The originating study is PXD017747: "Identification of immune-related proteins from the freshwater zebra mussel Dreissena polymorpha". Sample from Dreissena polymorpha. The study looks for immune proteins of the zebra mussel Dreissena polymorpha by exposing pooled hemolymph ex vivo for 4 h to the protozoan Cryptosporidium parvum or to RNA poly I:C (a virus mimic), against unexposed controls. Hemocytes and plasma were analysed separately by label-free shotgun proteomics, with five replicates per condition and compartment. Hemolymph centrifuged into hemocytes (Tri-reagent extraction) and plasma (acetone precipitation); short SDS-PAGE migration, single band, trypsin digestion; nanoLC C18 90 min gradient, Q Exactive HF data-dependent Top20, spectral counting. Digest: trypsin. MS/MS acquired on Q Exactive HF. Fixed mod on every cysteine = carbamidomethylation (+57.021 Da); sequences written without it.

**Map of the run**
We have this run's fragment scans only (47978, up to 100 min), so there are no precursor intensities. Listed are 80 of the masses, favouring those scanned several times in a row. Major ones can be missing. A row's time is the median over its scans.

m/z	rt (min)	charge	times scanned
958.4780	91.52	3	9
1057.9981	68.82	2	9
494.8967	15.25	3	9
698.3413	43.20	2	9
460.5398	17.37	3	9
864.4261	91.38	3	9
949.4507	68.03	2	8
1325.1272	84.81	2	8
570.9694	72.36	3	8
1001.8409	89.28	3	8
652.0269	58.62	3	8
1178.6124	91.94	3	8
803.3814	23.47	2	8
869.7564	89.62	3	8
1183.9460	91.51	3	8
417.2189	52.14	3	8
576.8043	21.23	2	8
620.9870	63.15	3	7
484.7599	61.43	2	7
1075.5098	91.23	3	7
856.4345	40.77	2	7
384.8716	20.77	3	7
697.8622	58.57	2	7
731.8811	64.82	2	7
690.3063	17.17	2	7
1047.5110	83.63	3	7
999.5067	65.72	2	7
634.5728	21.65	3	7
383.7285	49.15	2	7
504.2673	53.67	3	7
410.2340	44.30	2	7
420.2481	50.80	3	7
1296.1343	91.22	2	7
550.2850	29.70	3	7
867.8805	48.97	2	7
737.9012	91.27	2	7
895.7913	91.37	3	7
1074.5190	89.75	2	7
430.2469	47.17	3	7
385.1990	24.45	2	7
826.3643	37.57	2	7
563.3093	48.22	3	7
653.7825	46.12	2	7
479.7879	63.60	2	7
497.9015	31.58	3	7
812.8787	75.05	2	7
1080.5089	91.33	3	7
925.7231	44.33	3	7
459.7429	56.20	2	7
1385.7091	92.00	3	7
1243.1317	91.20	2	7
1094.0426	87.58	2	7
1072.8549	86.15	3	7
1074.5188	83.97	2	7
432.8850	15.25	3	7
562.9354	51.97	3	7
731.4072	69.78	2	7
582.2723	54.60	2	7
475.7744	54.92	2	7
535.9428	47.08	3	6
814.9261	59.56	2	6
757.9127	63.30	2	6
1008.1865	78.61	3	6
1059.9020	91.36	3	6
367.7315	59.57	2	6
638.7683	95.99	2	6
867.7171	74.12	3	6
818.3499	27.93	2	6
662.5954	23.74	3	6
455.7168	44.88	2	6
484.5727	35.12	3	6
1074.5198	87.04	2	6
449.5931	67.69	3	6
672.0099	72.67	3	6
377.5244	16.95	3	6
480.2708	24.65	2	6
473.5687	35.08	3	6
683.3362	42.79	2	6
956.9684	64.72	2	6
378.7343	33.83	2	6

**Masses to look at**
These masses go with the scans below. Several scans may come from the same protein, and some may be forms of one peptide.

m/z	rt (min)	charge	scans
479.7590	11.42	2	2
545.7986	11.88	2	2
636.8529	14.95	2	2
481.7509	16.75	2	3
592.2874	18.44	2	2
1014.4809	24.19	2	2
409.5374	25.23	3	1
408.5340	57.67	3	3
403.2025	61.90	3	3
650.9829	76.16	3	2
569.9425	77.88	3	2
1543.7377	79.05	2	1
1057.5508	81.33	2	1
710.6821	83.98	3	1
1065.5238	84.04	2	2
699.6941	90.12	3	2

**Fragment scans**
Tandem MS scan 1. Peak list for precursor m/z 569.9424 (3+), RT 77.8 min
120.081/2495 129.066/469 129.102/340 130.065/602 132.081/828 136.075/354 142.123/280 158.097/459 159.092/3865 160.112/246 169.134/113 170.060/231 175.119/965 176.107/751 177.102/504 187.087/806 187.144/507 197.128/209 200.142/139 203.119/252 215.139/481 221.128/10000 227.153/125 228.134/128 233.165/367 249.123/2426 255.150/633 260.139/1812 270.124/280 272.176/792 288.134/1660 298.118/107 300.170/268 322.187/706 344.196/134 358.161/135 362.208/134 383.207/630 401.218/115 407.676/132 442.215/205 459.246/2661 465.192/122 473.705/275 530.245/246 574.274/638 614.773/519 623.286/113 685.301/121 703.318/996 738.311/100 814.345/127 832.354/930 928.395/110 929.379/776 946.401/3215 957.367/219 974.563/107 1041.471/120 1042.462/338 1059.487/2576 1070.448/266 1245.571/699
Ions assigned:
imm F	120.081
imm W	159.092
y1	175.119
internal-LT-CO	187.144
internal-LT-H2O	197.128
internal-LT	215.139
a2	221.128
internal-LN	228.134
b2	249.123
internal-TW-CO	260.139
internal-TW-H2O	270.124
internal-WL-CO	272.176
internal-TW	288.134
internal-WL	300.170
y2	322.187
b3-H2O	344.196
b3	362.208
internal-LTW-H2O	383.207
internal-LTW	401.218
y6-H2O(2+)	407.676
y3	459.246
y7-NH3(2+)	465.192
y7(2+)	473.705
y8(2+)	530.245
y4	574.274
y9-NH3(2+)	614.773
y9(2+)	623.286
y5-H2O	685.301
y5	703.318
y6-H2O	814.345
y6	832.354
y7-H2O	928.395
y7-NH3	929.379
y7	946.401
y8-H2O	1041.471
y8-NH3	1042.462
y8	1059.487
y9	1245.571
Assignment: TFLTWLNEEDHFR (almost certain)
Source protein: Arginine kinase (DPMN_045310, A0A9D4I1A3)

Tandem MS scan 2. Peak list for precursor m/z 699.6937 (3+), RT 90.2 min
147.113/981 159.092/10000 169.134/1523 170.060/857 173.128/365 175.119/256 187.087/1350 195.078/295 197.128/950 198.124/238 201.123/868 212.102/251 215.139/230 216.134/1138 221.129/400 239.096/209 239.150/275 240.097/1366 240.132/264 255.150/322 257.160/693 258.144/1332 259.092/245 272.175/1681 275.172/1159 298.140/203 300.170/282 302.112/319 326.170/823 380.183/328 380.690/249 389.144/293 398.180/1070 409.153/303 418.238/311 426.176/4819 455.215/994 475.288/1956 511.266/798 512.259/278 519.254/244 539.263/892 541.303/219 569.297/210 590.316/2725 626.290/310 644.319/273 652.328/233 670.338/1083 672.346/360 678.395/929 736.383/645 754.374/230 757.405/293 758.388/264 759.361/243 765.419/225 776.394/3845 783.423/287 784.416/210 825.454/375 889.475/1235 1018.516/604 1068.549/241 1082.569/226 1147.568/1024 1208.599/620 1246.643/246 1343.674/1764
Ions assigned:
y1	147.113
imm W	159.092
internal-PV-CO	169.134
internal-IS-CO	173.128
internal-PV	197.128
internal-SK-H2O	198.124
internal-IS	201.123
a2	212.102
internal-SK	216.134
b2	240.097
y2-H2O	257.160
y2-NH3	258.144
internal-EE	259.092
internal-WI-CO	272.175
y2	275.172
internal-WI	300.170
internal-WD	302.112
internal-PVE	326.170
y6-NH3(2+)	380.183
internal-WDS	389.144
a3	398.180
b3-NH3	409.153
b3	426.176
internal-PVEE	455.215
y4	475.288
a4	511.266
b4	539.263
y5	590.316
b5	626.290
b11-H2O(2+)	652.328
y11(2+)	672.346
y12(2+)	736.383
b6	754.374
y6-H2O	758.388
y6-NH3	759.361
y6	776.394
y7	889.475
y8	1018.516
y9	1147.568
b10	1208.599
y10	1246.643
y11	1343.674
Assignment: (-17.03)-QQWISKPVEELWDSLQK (almost certain)
Source protein: Arginine kinase (DPMN_045310, A0A9D4I1A3)

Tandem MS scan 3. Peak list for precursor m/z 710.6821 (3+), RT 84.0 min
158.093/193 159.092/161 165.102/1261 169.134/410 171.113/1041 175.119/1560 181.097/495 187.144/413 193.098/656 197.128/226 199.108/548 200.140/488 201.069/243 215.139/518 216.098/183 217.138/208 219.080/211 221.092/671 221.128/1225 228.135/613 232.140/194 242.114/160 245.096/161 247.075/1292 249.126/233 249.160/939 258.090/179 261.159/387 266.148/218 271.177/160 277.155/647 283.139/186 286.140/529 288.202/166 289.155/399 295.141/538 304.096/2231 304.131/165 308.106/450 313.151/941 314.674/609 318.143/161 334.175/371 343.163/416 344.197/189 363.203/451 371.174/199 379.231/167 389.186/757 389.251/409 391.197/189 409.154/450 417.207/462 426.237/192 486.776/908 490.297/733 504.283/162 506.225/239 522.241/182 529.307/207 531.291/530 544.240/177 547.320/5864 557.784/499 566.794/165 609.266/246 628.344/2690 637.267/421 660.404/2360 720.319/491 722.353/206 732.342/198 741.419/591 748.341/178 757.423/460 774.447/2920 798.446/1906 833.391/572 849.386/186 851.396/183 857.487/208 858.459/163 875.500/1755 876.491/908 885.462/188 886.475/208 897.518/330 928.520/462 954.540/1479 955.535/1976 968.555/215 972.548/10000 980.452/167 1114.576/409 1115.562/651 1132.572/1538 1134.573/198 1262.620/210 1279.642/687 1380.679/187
Ions assigned:
y1-NH3	158.093
internal-GL	171.113
y1	175.119
internal-PT-H2O	181.097
internal-LT-CO	187.144
internal-GY-CO	193.098
internal-LT-H2O	197.128
internal-PT	199.108
internal-NL-CO	200.140
internal-LT	215.139
internal-TN	216.098
a2	219.080
internal-GY	221.092
internal-TF-CO	221.128
internal-NL	228.135
b2	247.075
internal-TF	249.126
internal-YL-CO	249.160
internal-CP	258.090
y2-NH3	271.177
internal-YL	277.155
internal-DGL	286.140
y2	288.202
internal-PTN-H2O	295.141
b3	304.096
internal-FC	308.106
internal-PTN	313.151
internal-LGY	334.175
internal-DGLG	343.163
y3	389.251
internal-GLGY	391.197
internal-TFC	409.154
internal-PTNL	426.237
y9(2+)	486.776
y4	490.297
internal-LTFC	522.241
y5-H2O	529.307
y5	547.320
y10-H2O(2+)	557.784
y10(2+)	566.794
a6	609.266
b6	637.267
y6	660.404
b7-H2O	732.342
y7-NH3	757.423
y7	774.447
b8-H2O	833.391
b8	851.396
y8-H2O	857.487
y8-NH3	858.459
y8	875.500
y9-H2O	954.540
y9	972.548
b9-H2O	980.452
y10-H2O	1114.576
y10-NH3	1115.562
y10	1132.572
y11-NH3	1262.620
y11	1279.642
y12	1380.679
Assignment: MDGLGYLTFCPTNLGTTLR (almost certain)
Source protein: Arginine kinase (DPMN_045310, A0A9D4I1A3)

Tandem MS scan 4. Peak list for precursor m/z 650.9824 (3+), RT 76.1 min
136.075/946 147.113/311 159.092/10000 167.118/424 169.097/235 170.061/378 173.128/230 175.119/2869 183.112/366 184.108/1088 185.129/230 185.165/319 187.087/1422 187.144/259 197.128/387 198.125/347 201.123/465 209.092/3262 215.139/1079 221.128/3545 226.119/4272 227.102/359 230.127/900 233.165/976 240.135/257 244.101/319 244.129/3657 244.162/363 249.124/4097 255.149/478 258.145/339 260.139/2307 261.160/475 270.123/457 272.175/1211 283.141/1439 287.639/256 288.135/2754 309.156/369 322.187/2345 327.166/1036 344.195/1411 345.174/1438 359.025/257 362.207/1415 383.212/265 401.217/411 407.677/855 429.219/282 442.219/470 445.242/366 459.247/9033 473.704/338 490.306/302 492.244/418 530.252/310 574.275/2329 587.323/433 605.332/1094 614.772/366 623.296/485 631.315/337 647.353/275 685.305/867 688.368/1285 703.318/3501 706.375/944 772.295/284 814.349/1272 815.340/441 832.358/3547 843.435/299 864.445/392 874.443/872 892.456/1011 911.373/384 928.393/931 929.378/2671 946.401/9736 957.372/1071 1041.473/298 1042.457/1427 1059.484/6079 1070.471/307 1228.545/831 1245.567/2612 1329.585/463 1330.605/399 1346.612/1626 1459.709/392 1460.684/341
Against scan 1, the neutral mass is about 243.12 Da heavier. The peaks in common include that scan's y4, y5, y6, y7, y7(2+), y8, y8(2+) and y9. Shifted by that mass: that scan's b2 to 492.244 (b4 here), b3 to 605.332 (b5 here).
Ions assigned:
imm W	159.092
y1	175.119
internal-LT-CO	187.144
internal-LT-H2O	197.128
internal-LT	215.139
internal-TF-CO	221.128
b2-H2O	226.119
b2-NH3	227.102
y3(2+)	230.127
internal-FL-CO	233.165
b2	244.129
internal-TF	249.124
internal-TW-CO	260.139
internal-FL	261.160
internal-TW-H2O	270.123
y4(2+)	287.639
internal-TW	288.135
y2	322.187
b3-H2O	327.166
internal-TFL-H2O	344.195
b3	345.174
internal-TFL	362.207
internal-LTW	401.217
y6-H2O(2+)	407.677
y3-NH3	442.219
y3	459.247
y7(2+)	473.704
b4	492.244
y8(2+)	530.252
y4	574.275
b5-H2O	587.323
b5	605.332
y9-NH3(2+)	614.772
y5-H2O	685.305
b6-H2O	688.368
y5	703.318
b6	706.375
y6-H2O	814.349
y6-NH3	815.340
y6	832.358
b7-H2O	874.443
b7	892.456
y7-H2O	928.393
y7-NH3	929.378
y7	946.401
y8-H2O	1041.473
y8-NH3	1042.457
y8	1059.484
y9-NH3	1228.545
y9	1245.567
y10-NH3	1329.585
y10	1346.612
y11	1459.709
Assignment: DKTFLTWLNEEDHFR (almost certain)
Source protein: Arginine kinase (DPMN_045310, A0A9D4I1A3)

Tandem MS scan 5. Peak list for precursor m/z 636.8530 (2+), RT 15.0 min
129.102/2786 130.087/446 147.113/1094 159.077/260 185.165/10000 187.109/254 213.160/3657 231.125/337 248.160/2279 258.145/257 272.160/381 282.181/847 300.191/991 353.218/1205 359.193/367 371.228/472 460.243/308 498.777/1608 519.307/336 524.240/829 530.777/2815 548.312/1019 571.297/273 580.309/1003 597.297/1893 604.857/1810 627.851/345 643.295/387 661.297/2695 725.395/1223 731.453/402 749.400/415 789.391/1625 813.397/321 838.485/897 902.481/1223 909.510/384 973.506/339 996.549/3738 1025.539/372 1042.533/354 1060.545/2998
Ions assigned:
y1-H2O	129.102
y1-NH3	130.087
y1	147.113
internal-SA	159.077
a2	185.165
internal-VS	187.109
b2	213.160
y2	248.160
internal-VSA	258.145
internal-SAI	272.160
b3-H2O	282.181
b3	300.191
b4-H2O	353.218
y3-H2O	359.193
b4	371.228
y4-CH4SO	460.243
y9-CH4SO(2+)	498.777
y4	524.240
y9(2+)	530.777
y10-CH4SO(2+)	548.312
y10(2+)	580.309
y5-CH4SO	597.297
p-CH4SO(2+)	604.857
p-H2O(2+)	627.851
y5	661.297
y6-CH4SO	725.395
b7-H2O	731.453
y6	789.391
y7	902.481
y8-CH4SO	909.510
y8	973.506
y9-CH4SO	996.549
b9	1025.539
y9-H2O	1042.533
y9	1060.545
Assignment: LVSAIKHM(+15.99)ETK (almost certain)
Source protein: Arginine kinase (DPMN_045310, A0A9D4I1A3)

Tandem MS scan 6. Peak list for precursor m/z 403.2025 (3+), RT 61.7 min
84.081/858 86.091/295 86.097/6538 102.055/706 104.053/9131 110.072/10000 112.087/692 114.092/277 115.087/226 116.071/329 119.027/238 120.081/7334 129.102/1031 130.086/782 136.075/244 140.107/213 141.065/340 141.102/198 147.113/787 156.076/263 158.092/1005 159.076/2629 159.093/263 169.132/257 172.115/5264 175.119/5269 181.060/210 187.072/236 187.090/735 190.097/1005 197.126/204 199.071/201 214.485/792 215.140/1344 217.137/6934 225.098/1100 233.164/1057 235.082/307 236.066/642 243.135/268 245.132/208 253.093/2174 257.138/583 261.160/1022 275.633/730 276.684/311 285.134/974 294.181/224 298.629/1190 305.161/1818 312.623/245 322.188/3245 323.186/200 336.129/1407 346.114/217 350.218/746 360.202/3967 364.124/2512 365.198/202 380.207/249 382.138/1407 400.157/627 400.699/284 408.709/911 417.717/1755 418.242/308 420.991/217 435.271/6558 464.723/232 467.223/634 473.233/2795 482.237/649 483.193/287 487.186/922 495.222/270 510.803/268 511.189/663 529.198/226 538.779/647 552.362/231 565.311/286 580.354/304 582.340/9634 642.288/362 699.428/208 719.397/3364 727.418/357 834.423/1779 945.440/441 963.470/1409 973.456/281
Ions assigned:
imm L/I	86.097
imm E	102.055
imm M	104.053
imm H	110.072
imm R-NH3	112.087
imm F	120.081
y1-NH3	158.092
y1	175.119
internal-IE-CO	215.140
a2	217.137
internal-DH-CO	225.098
internal-FL-CO	233.164
internal-IE	243.135
b2	245.132
internal-DH	253.093
internal-HF-CO	257.138
internal-FL	261.160
internal-HF	285.134
y2-NH3	305.161
y2	322.188
y5(2+)	360.202
internal-EDH-H2O	364.124
internal-EDH	382.138
y6-H2O(2+)	408.709
y6(2+)	417.717
y3-NH3	418.242
y3	435.271
y7-H2O(2+)	473.233
y7(2+)	482.237
internal-IEDH	495.222
y8(2+)	538.779
y4-NH3	565.311
y4	582.340
y5	719.397
y6	834.423
y7	963.470
Assignment: MIEDHFLFR (almost certain)
Source protein: Arginine kinase (DPMN_045310, A0A9D4I1A3)

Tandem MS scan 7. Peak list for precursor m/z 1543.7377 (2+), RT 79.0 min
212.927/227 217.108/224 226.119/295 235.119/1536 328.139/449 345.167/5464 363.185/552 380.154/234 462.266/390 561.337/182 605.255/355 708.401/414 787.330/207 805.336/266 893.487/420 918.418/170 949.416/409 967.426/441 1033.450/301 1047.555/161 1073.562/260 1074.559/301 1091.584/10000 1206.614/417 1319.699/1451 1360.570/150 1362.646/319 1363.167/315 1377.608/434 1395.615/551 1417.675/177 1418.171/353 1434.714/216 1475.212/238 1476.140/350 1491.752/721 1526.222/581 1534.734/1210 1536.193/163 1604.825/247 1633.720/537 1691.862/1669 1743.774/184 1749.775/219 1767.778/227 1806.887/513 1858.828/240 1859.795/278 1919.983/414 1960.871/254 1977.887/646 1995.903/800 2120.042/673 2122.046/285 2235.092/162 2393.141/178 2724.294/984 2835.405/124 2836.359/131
Ions assigned:
b2-H2O	217.108
internal-PQ	226.119
b2	235.119
b3-H2O	345.167
b3	363.185
y4	462.266
y5	561.337
internal-PSFGTD	605.255
y6	708.401
y8	893.487
b9-H2O	949.416
b9	967.426
y10-H2O	1073.562
y10-NH3	1074.559
y10	1091.584
y11	1206.614
y12	1319.699
b26(2+)	1362.646
b13-H2O	1377.608
b13	1395.615
y13-NH3	1417.675
y27-NH3(2+)	1418.171
y13	1434.714
y28(2+)	1475.212
y14	1491.752
p-H2O(2+)	1534.734
y15	1604.825
y16	1691.862
b17-H2O	1749.775
b17	1767.778
y17	1806.887
y18	1919.983
b19-H2O	1977.887
b19	1995.903
y20	2120.042
y21	2235.092
y23	2393.141
b26	2724.294
Assignment: HPQPSFGTDAEIDSLGDLDPTGQFVVSTR (almost certain)
Source protein: Arginine kinase (DPMN_045310, A0A9D4I1A3)

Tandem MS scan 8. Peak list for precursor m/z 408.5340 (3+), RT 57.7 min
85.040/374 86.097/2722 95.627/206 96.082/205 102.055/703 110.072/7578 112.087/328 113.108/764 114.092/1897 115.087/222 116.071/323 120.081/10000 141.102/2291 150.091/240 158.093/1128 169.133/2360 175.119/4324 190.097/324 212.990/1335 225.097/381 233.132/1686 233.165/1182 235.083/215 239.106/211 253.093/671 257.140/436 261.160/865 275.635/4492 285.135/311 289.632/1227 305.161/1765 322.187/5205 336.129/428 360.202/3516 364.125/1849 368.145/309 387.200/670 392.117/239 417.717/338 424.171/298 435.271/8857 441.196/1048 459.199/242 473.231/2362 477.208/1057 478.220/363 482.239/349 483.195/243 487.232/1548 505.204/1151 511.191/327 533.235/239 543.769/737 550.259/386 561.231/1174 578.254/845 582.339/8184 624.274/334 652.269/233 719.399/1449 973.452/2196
Against scan 6, this peptide measures about 15.99 Da heavier. Recurring here: that scan's y1, y2, y3, y4, y5, y5(2+), y6(2+) and y7(2+).
Ions assigned:
imm L/I	86.097
imm E	102.055
imm H	110.072
imm R-NH3	112.087
imm F	120.081
y1-NH3	158.093
y1	175.119
internal-DH-CO	225.097
a2	233.132
internal-FL-CO	233.165
internal-DH	253.093
internal-HF-CO	257.140
internal-FL	261.160
internal-HF	285.135
y2-NH3	305.161
y2	322.187
y5(2+)	360.202
p-CH4SO(3+)	387.200
y6(2+)	417.717
y3	435.271
b4-CH4SO	441.196
y7-H2O(2+)	473.231
y7(2+)	482.239
b5-CH4SO	578.254
y4	582.339
y5	719.399
Assignment: M(+15.99)IEDHFLFR (almost certain)
Source protein: Arginine kinase (DPMN_045310, A0A9D4I1A3)

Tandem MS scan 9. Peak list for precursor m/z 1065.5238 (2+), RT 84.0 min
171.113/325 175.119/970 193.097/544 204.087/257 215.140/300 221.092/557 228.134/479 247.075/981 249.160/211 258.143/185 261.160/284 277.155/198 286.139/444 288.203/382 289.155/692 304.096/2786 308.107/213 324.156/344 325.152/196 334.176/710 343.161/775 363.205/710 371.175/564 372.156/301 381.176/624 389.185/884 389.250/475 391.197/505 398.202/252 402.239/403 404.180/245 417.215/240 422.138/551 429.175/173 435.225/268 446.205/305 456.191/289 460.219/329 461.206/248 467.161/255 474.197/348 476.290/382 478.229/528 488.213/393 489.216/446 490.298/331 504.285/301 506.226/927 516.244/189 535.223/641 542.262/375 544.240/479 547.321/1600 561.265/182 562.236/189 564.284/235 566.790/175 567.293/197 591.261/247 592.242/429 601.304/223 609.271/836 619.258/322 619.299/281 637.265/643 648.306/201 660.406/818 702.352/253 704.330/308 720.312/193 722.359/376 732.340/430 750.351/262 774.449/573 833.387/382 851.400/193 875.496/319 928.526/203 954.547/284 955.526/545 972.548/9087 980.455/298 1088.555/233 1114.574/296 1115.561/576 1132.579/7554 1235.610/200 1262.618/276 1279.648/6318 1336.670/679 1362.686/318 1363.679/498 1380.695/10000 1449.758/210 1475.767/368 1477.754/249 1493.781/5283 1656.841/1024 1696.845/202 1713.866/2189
Same neutral mass as scan 3, at another charge and at about the same time. Recurring here: scan 3's y6, y7, y8, y9, y10, y10(2+), y11 and y12.
Ions assigned:
internal-GL	171.113
y1	175.119
internal-GY-CO	193.097
internal-LT	215.140
internal-GY	221.092
internal-NL	228.134
b2	247.075
internal-YL-CO	249.160
internal-YL	277.155
internal-DGL	286.139
y2	288.203
b3	304.096
internal-FC	308.107
internal-LGY	334.176
internal-DGLG	343.161
y3	389.250
internal-GLGY	391.197
internal-GYLT	435.225
a5	446.205
b5-H2O	456.191
b5	474.197
y4	490.298
y5	547.321
y10(2+)	566.790
y10(2+) iso1	567.293
a6	609.271
b6-H2O	619.258
b6	637.265
y6	660.406
a7	722.359
b7-H2O	732.340
b7	750.351
y7	774.449
b8-H2O	833.387
b8	851.400
y8	875.496
y9-NH3	955.526
y9	972.548
b9-H2O	980.455
y10-H2O	1114.574
y10-NH3	1115.561
y10	1132.579
y11-NH3	1262.618
y11	1279.648
y12-H2O	1362.686
y12-NH3	1363.679
y12	1380.695
y13-H2O	1475.767
y13	1493.781
y14	1656.841
y15-NH3	1696.845
y15	1713.866
Assignment: MDGLGYLTFCPTNLGTTLR (almost certain)
Source protein: Arginine kinase (DPMN_045310, A0A9D4I1A3)

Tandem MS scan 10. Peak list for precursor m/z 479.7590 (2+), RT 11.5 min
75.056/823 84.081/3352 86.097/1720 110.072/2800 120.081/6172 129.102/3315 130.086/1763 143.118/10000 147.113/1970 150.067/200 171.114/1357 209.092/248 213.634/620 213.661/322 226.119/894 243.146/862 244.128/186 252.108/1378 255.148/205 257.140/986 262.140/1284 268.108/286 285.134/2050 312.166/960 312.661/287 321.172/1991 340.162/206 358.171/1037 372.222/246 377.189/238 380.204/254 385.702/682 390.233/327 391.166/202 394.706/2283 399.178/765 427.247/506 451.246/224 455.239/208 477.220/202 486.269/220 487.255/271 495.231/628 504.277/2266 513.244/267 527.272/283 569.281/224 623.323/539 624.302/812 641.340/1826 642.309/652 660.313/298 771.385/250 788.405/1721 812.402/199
Ions assigned:
imm K-NH3	84.081
imm L/I	86.097
imm H	110.072
imm F	120.081
y1-H2O	129.102
y1-NH3	130.086
a2	143.118
y1	147.113
b2	171.114
internal-NK	243.146
y2-H2O	244.128
internal-HN	252.108
internal-FH-CO	257.140
y2	262.140
internal-FH	285.134
y5-H2O(2+)	312.166
y5-NH3(2+)	312.661
y5(2+)	321.172
internal-NKD	358.171
y3-H2O	372.222
internal-HNK	380.204
y6-H2O(2+)	385.702
y3	390.233
y6(2+)	394.706
internal-FHN	399.178
a4	427.247
y7(2+)	451.246
b4	455.239
y4-H2O	486.269
y4-NH3	487.255
internal-HNKD	495.231
y4	504.277
internal-FHNK	527.272
b5	569.281
y5-H2O	623.323
y5-NH3	624.302
y5	641.340
y6-NH3	771.385
y6	788.405
b7	812.402
Assignment: GIFHNKDK (almost certain)
Source protein: Arginine kinase (DPMN_045310, A0A9D4I1A3)

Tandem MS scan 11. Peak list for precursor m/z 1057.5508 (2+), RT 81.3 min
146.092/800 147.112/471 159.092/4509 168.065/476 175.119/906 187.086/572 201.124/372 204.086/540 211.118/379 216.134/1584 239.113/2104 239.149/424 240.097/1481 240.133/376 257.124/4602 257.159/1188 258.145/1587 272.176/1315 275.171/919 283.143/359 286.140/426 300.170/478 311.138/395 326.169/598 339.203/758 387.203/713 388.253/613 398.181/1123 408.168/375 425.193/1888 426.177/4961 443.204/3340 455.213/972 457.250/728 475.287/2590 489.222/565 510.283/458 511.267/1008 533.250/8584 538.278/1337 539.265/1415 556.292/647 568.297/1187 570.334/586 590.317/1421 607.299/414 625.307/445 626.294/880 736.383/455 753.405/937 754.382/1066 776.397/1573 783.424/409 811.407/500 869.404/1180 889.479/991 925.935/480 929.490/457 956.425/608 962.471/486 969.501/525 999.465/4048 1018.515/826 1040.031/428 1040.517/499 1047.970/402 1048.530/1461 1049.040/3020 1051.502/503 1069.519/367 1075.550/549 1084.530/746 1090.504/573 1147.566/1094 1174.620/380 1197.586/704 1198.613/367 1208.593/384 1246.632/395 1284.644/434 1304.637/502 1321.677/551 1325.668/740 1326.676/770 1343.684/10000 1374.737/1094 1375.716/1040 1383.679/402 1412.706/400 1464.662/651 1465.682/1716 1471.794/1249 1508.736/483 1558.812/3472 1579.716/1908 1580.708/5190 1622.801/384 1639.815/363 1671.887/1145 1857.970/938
Against scan 2, this peptide measures about 17.03 Da heavier. Shared peaks include scan 2's y5, y6, y7, y8, y9, y10, y11 and y12(2+). Shifted by that mass: scan 2's b2 to 257.124, b3 to 443.204, b4 to 556.292.
Ions assigned:
y1	147.112
imm W	159.092
internal-IS	201.124
internal-SK	216.134
b2-H2O	239.113
b2-NH3	240.097
b2	257.124
y2-H2O	257.159
y2-NH3	258.145
internal-WI-CO	272.176
y2	275.171
internal-WI	300.170
internal-PVE	326.169
internal-WIS	387.203
y3	388.253
b3-H2O	425.193
b3-NH3	426.177
b3	443.204
internal-PVEE	455.213
y4	475.287
b4-H2O	538.278
b4-NH3	539.265
b4	556.292
internal-PVEEL	568.297
y5	590.317
b5-H2O	625.307
b5-NH3	626.294
y12(2+)	736.383
b6-H2O	753.405
b6-NH3	754.382
y6	776.397
b13-H2O(2+)	811.407
y7	889.479
y15(2+)	929.490
y8	1018.515
p-H2O(2+)	1048.530
p-NH3(2+)	1049.040
y9	1147.566
b10-NH3	1208.593
y10	1246.632
b11-NH3	1321.677
y11-H2O	1325.668
y11-NH3	1326.676
y11	1343.684
y12	1471.794
y13	1558.812
b13-NH3	1622.801
b13	1639.815
y14	1671.887
y15	1857.970
Assignment: QQWISKPVEELWDSLQK (almost certain)
Source protein: Arginine kinase (DPMN_045310, A0A9D4I1A3)

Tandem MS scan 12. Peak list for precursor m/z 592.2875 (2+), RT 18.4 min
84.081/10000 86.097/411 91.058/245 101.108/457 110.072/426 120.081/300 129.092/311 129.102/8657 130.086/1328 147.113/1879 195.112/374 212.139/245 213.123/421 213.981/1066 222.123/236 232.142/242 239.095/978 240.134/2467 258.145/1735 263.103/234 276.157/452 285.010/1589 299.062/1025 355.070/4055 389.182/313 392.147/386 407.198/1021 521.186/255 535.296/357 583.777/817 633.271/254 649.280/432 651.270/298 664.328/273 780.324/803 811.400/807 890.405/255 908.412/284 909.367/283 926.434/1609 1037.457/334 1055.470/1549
Ions assigned:
imm K-NH3	84.081
a1	101.108
imm F	120.081
y1-H2O	129.102
y1-NH3	130.086
y1	147.113
b2-H2O	240.134
b2	258.145
y2	276.157
y3-H2O	389.182
internal-EDF	392.147
y3	407.198
internal-EDFE	521.186
y4	535.296
p-NH3(2+)	583.777
b5	649.280
y5	664.328
y6	811.400
b7-H2O	890.405
b7	908.412
y7	926.434
b8	1037.457
y8	1055.470
Assignment: KEDFEKMEK (almost certain)
Source protein: Arginine kinase (DPMN_045310, A0A9D4I1A3)

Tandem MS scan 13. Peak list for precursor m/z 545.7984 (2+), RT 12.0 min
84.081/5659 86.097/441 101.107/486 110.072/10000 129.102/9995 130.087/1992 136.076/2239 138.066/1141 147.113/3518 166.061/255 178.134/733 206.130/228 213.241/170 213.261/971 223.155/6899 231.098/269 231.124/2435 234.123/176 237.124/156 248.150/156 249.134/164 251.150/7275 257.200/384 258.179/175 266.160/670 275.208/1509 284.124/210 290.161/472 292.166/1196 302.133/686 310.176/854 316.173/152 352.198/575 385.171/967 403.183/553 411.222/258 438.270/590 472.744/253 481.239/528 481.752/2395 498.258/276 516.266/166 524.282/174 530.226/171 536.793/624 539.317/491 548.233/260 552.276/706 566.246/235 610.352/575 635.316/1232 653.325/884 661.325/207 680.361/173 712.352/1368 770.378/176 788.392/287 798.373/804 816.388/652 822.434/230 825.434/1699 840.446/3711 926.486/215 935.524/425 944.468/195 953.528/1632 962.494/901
Ions assigned:
imm K-NH3	84.081
imm L/I	86.097
imm K	101.107
imm H	110.072
y1-H2O	129.102
y1-NH3	130.087
imm Y	136.076
y1	147.113
a2	223.155
internal-TE	231.098
b2	251.150
y2-NH3	258.179
y2	275.208
internal-TEA-H2O	284.124
internal-YK	292.166
internal-TEA	302.133
b3	352.198
internal-TEAT	403.183
y3	438.270
b8(2+)	472.744
b4	481.239
a5	524.282
p-H2O(2+)	536.793
y4	539.317
b5	552.276
y5	610.352
b6-H2O	635.316
b6	653.325
a7	788.392
b7-H2O	798.373
b7	816.388
y7-H2O	822.434
y7	840.446
y8-H2O	935.524
y8	953.528
Assignment: HLTEATYKK (almost certain)
Source protein: Arginine kinase (DPMN_045310, A0A9D4I1A3)

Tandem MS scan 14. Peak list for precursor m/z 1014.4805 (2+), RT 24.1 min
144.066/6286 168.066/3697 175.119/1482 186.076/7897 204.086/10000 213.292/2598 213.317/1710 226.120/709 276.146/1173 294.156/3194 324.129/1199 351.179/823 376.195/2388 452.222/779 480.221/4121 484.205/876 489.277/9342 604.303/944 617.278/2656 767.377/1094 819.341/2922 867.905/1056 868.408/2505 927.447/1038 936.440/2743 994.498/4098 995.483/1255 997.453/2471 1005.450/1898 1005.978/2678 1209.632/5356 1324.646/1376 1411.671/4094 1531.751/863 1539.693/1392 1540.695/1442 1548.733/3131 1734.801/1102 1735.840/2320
Ions assigned:
y1	175.119
b3-H2O	276.146
b3	294.156
internal-HGE	324.129
b4	351.179
y3	376.195
a5	452.222
b5	480.221
y4	489.277
y5	604.303
b6	617.278
y6	767.377
b8	819.341
y16(2+)	867.905
y17-H2O(2+)	927.447
y17(2+)	936.440
y9	994.498
p-NH3(2+)	1005.978
y11	1209.632
y12	1324.646
y13	1411.671
b15	1539.693
b15 iso1	1540.695
y14	1548.733
y16	1734.801
Assignment: GVHGEHSDSKGGIYDISNR (almost certain)
Source protein: Arginine kinase (DPMN_045310, A0A9D4I1A3)

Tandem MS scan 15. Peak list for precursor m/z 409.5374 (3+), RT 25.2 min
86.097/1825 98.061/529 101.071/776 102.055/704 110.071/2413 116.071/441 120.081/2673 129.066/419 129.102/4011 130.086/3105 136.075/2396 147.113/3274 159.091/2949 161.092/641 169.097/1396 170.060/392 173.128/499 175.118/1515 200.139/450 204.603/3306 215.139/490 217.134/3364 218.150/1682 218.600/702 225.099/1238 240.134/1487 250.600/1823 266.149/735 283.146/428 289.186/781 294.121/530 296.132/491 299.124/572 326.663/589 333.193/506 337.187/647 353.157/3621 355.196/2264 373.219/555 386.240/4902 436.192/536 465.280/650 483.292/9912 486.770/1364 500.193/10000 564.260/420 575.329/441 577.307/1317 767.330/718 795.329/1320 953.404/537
Ions assigned:
internal-AG-CO	101.071
imm H	110.071
imm F	120.081
internal-AG	129.066
y1-H2O	129.102
y1-NH3	130.086
y1	147.113
internal-PA	169.097
y2-H2O	200.139
y2	218.150
b2	225.099
internal-PAA	240.134
b5(2+)	250.600
internal-PPA	266.149
y3	289.186
b3	296.132
b6(2+)	299.124
internal-PPAA	337.187
b4	353.157
y4	386.240
b5-CH4SO	436.192
y5	483.292
b5	500.193
Assignment: SHAGM(+15.99)PFPPAAK (almost certain)
Source protein: Arginine kinase (DPMN_045310, A0A9D4I1A3)

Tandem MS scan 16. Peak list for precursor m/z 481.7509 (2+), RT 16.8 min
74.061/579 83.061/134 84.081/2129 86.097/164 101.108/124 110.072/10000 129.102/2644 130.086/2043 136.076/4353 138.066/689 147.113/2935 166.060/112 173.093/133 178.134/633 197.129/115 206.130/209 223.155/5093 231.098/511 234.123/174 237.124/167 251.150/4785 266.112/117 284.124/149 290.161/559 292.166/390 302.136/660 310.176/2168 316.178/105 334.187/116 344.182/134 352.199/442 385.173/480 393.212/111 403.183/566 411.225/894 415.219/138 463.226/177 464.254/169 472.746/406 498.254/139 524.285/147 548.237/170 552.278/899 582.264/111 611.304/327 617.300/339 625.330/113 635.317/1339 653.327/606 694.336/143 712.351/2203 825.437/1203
Against scan 13, the neutral mass is about 128.10 Da lighter. The peaks in common include scan 13's b2, b3, b5, b6 and y1. Shifted by that mass: that scan's y3 to 310.176 (y2 here), y4 to 411.225 (y3 here), y7 to 712.351 (y6 here), y8 to 825.437 (y7 here).
Ions assigned:
imm T	74.061
imm K-NH3	84.081
imm L/I	86.097
imm K	101.108
imm H	110.072
y1-H2O	129.102
y1-NH3	130.086
imm Y	136.076
y1	147.113
internal-AT	173.093
a2	223.155
internal-TE	231.098
b2	251.150
internal-TEA-H2O	284.124
y2-H2O	292.166
internal-TEA	302.136
y2	310.176
b3-H2O	334.187
internal-LTE	344.182
b3	352.199
y3-H2O	393.212
internal-TEAT	403.183
y3	411.225
internal-LTEA	415.219
b4-H2O	463.226
y4-H2O	464.254
p-H2O(2+)	472.746
a5	524.285
b5	552.278
y5	611.304
a6	625.330
b6-H2O	635.317
b6	653.327
y6-H2O	694.336
y6	712.351
y7	825.437
Assignment: HLTEATYK (almost certain)
Source protein: Arginine kinase (DPMN_045310, A0A9D4I1A3)

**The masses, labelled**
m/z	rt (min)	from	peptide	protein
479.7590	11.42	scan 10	GIFHNKDK	Arginine kinase (A0A9D4I1A3)
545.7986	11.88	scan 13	HLTEATYKK	Arginine kinase (A0A9D4I1A3)
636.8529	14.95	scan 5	LVSAIKHM(+15.99)ETK	Arginine kinase (A0A9D4I1A3)
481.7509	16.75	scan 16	HLTEATYK	Arginine kinase (A0A9D4I1A3)
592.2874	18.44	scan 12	KEDFEKMEK	Arginine kinase (A0A9D4I1A3)
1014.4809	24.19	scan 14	GVHGEHSDSKGGIYDISNR	Arginine kinase (A0A9D4I1A3)
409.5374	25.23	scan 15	SHAGM(+15.99)PFPPAAK	Arginine kinase (A0A9D4I1A3)
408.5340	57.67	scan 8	M(+15.99)IEDHFLFR	Arginine kinase (A0A9D4I1A3)
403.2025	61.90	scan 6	MIEDHFLFR	Arginine kinase (A0A9D4I1A3)
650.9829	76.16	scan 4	DKTFLTWLNEEDHFR	Arginine kinase (A0A9D4I1A3)
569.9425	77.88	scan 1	TFLTWLNEEDHFR	Arginine kinase (A0A9D4I1A3)
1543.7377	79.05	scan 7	HPQPSFGTDAEIDSLGDLDPTGQFVVSTR	Arginine kinase (A0A9D4I1A3)
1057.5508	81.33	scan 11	QQWISKPVEELWDSLQK	Arginine kinase (A0A9D4I1A3)
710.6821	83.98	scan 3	MDGLGYLTFCPTNLGTTLR	Arginine kinase (A0A9D4I1A3)
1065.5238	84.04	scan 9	MDGLGYLTFCPTNLGTTLR	Arginine kinase (A0A9D4I1A3)
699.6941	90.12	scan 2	(-17.03)-QQWISKPVEELWDSLQK	Arginine kinase (A0A9D4I1A3)

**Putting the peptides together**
- Scans 1, 2, 3, 4, 5, 6, 7, 8, 9, 10, 11, 12, 13, 14, 15 and 16: 13 peptides of Arginine kinase (DPMN_045310, A0A9D4I1A3). These scans cover residues 51-67, 77-85, 149-177, 183-203, 234-242, 262-282, 299-309, 315-333 and 363-381 of its 765 residues.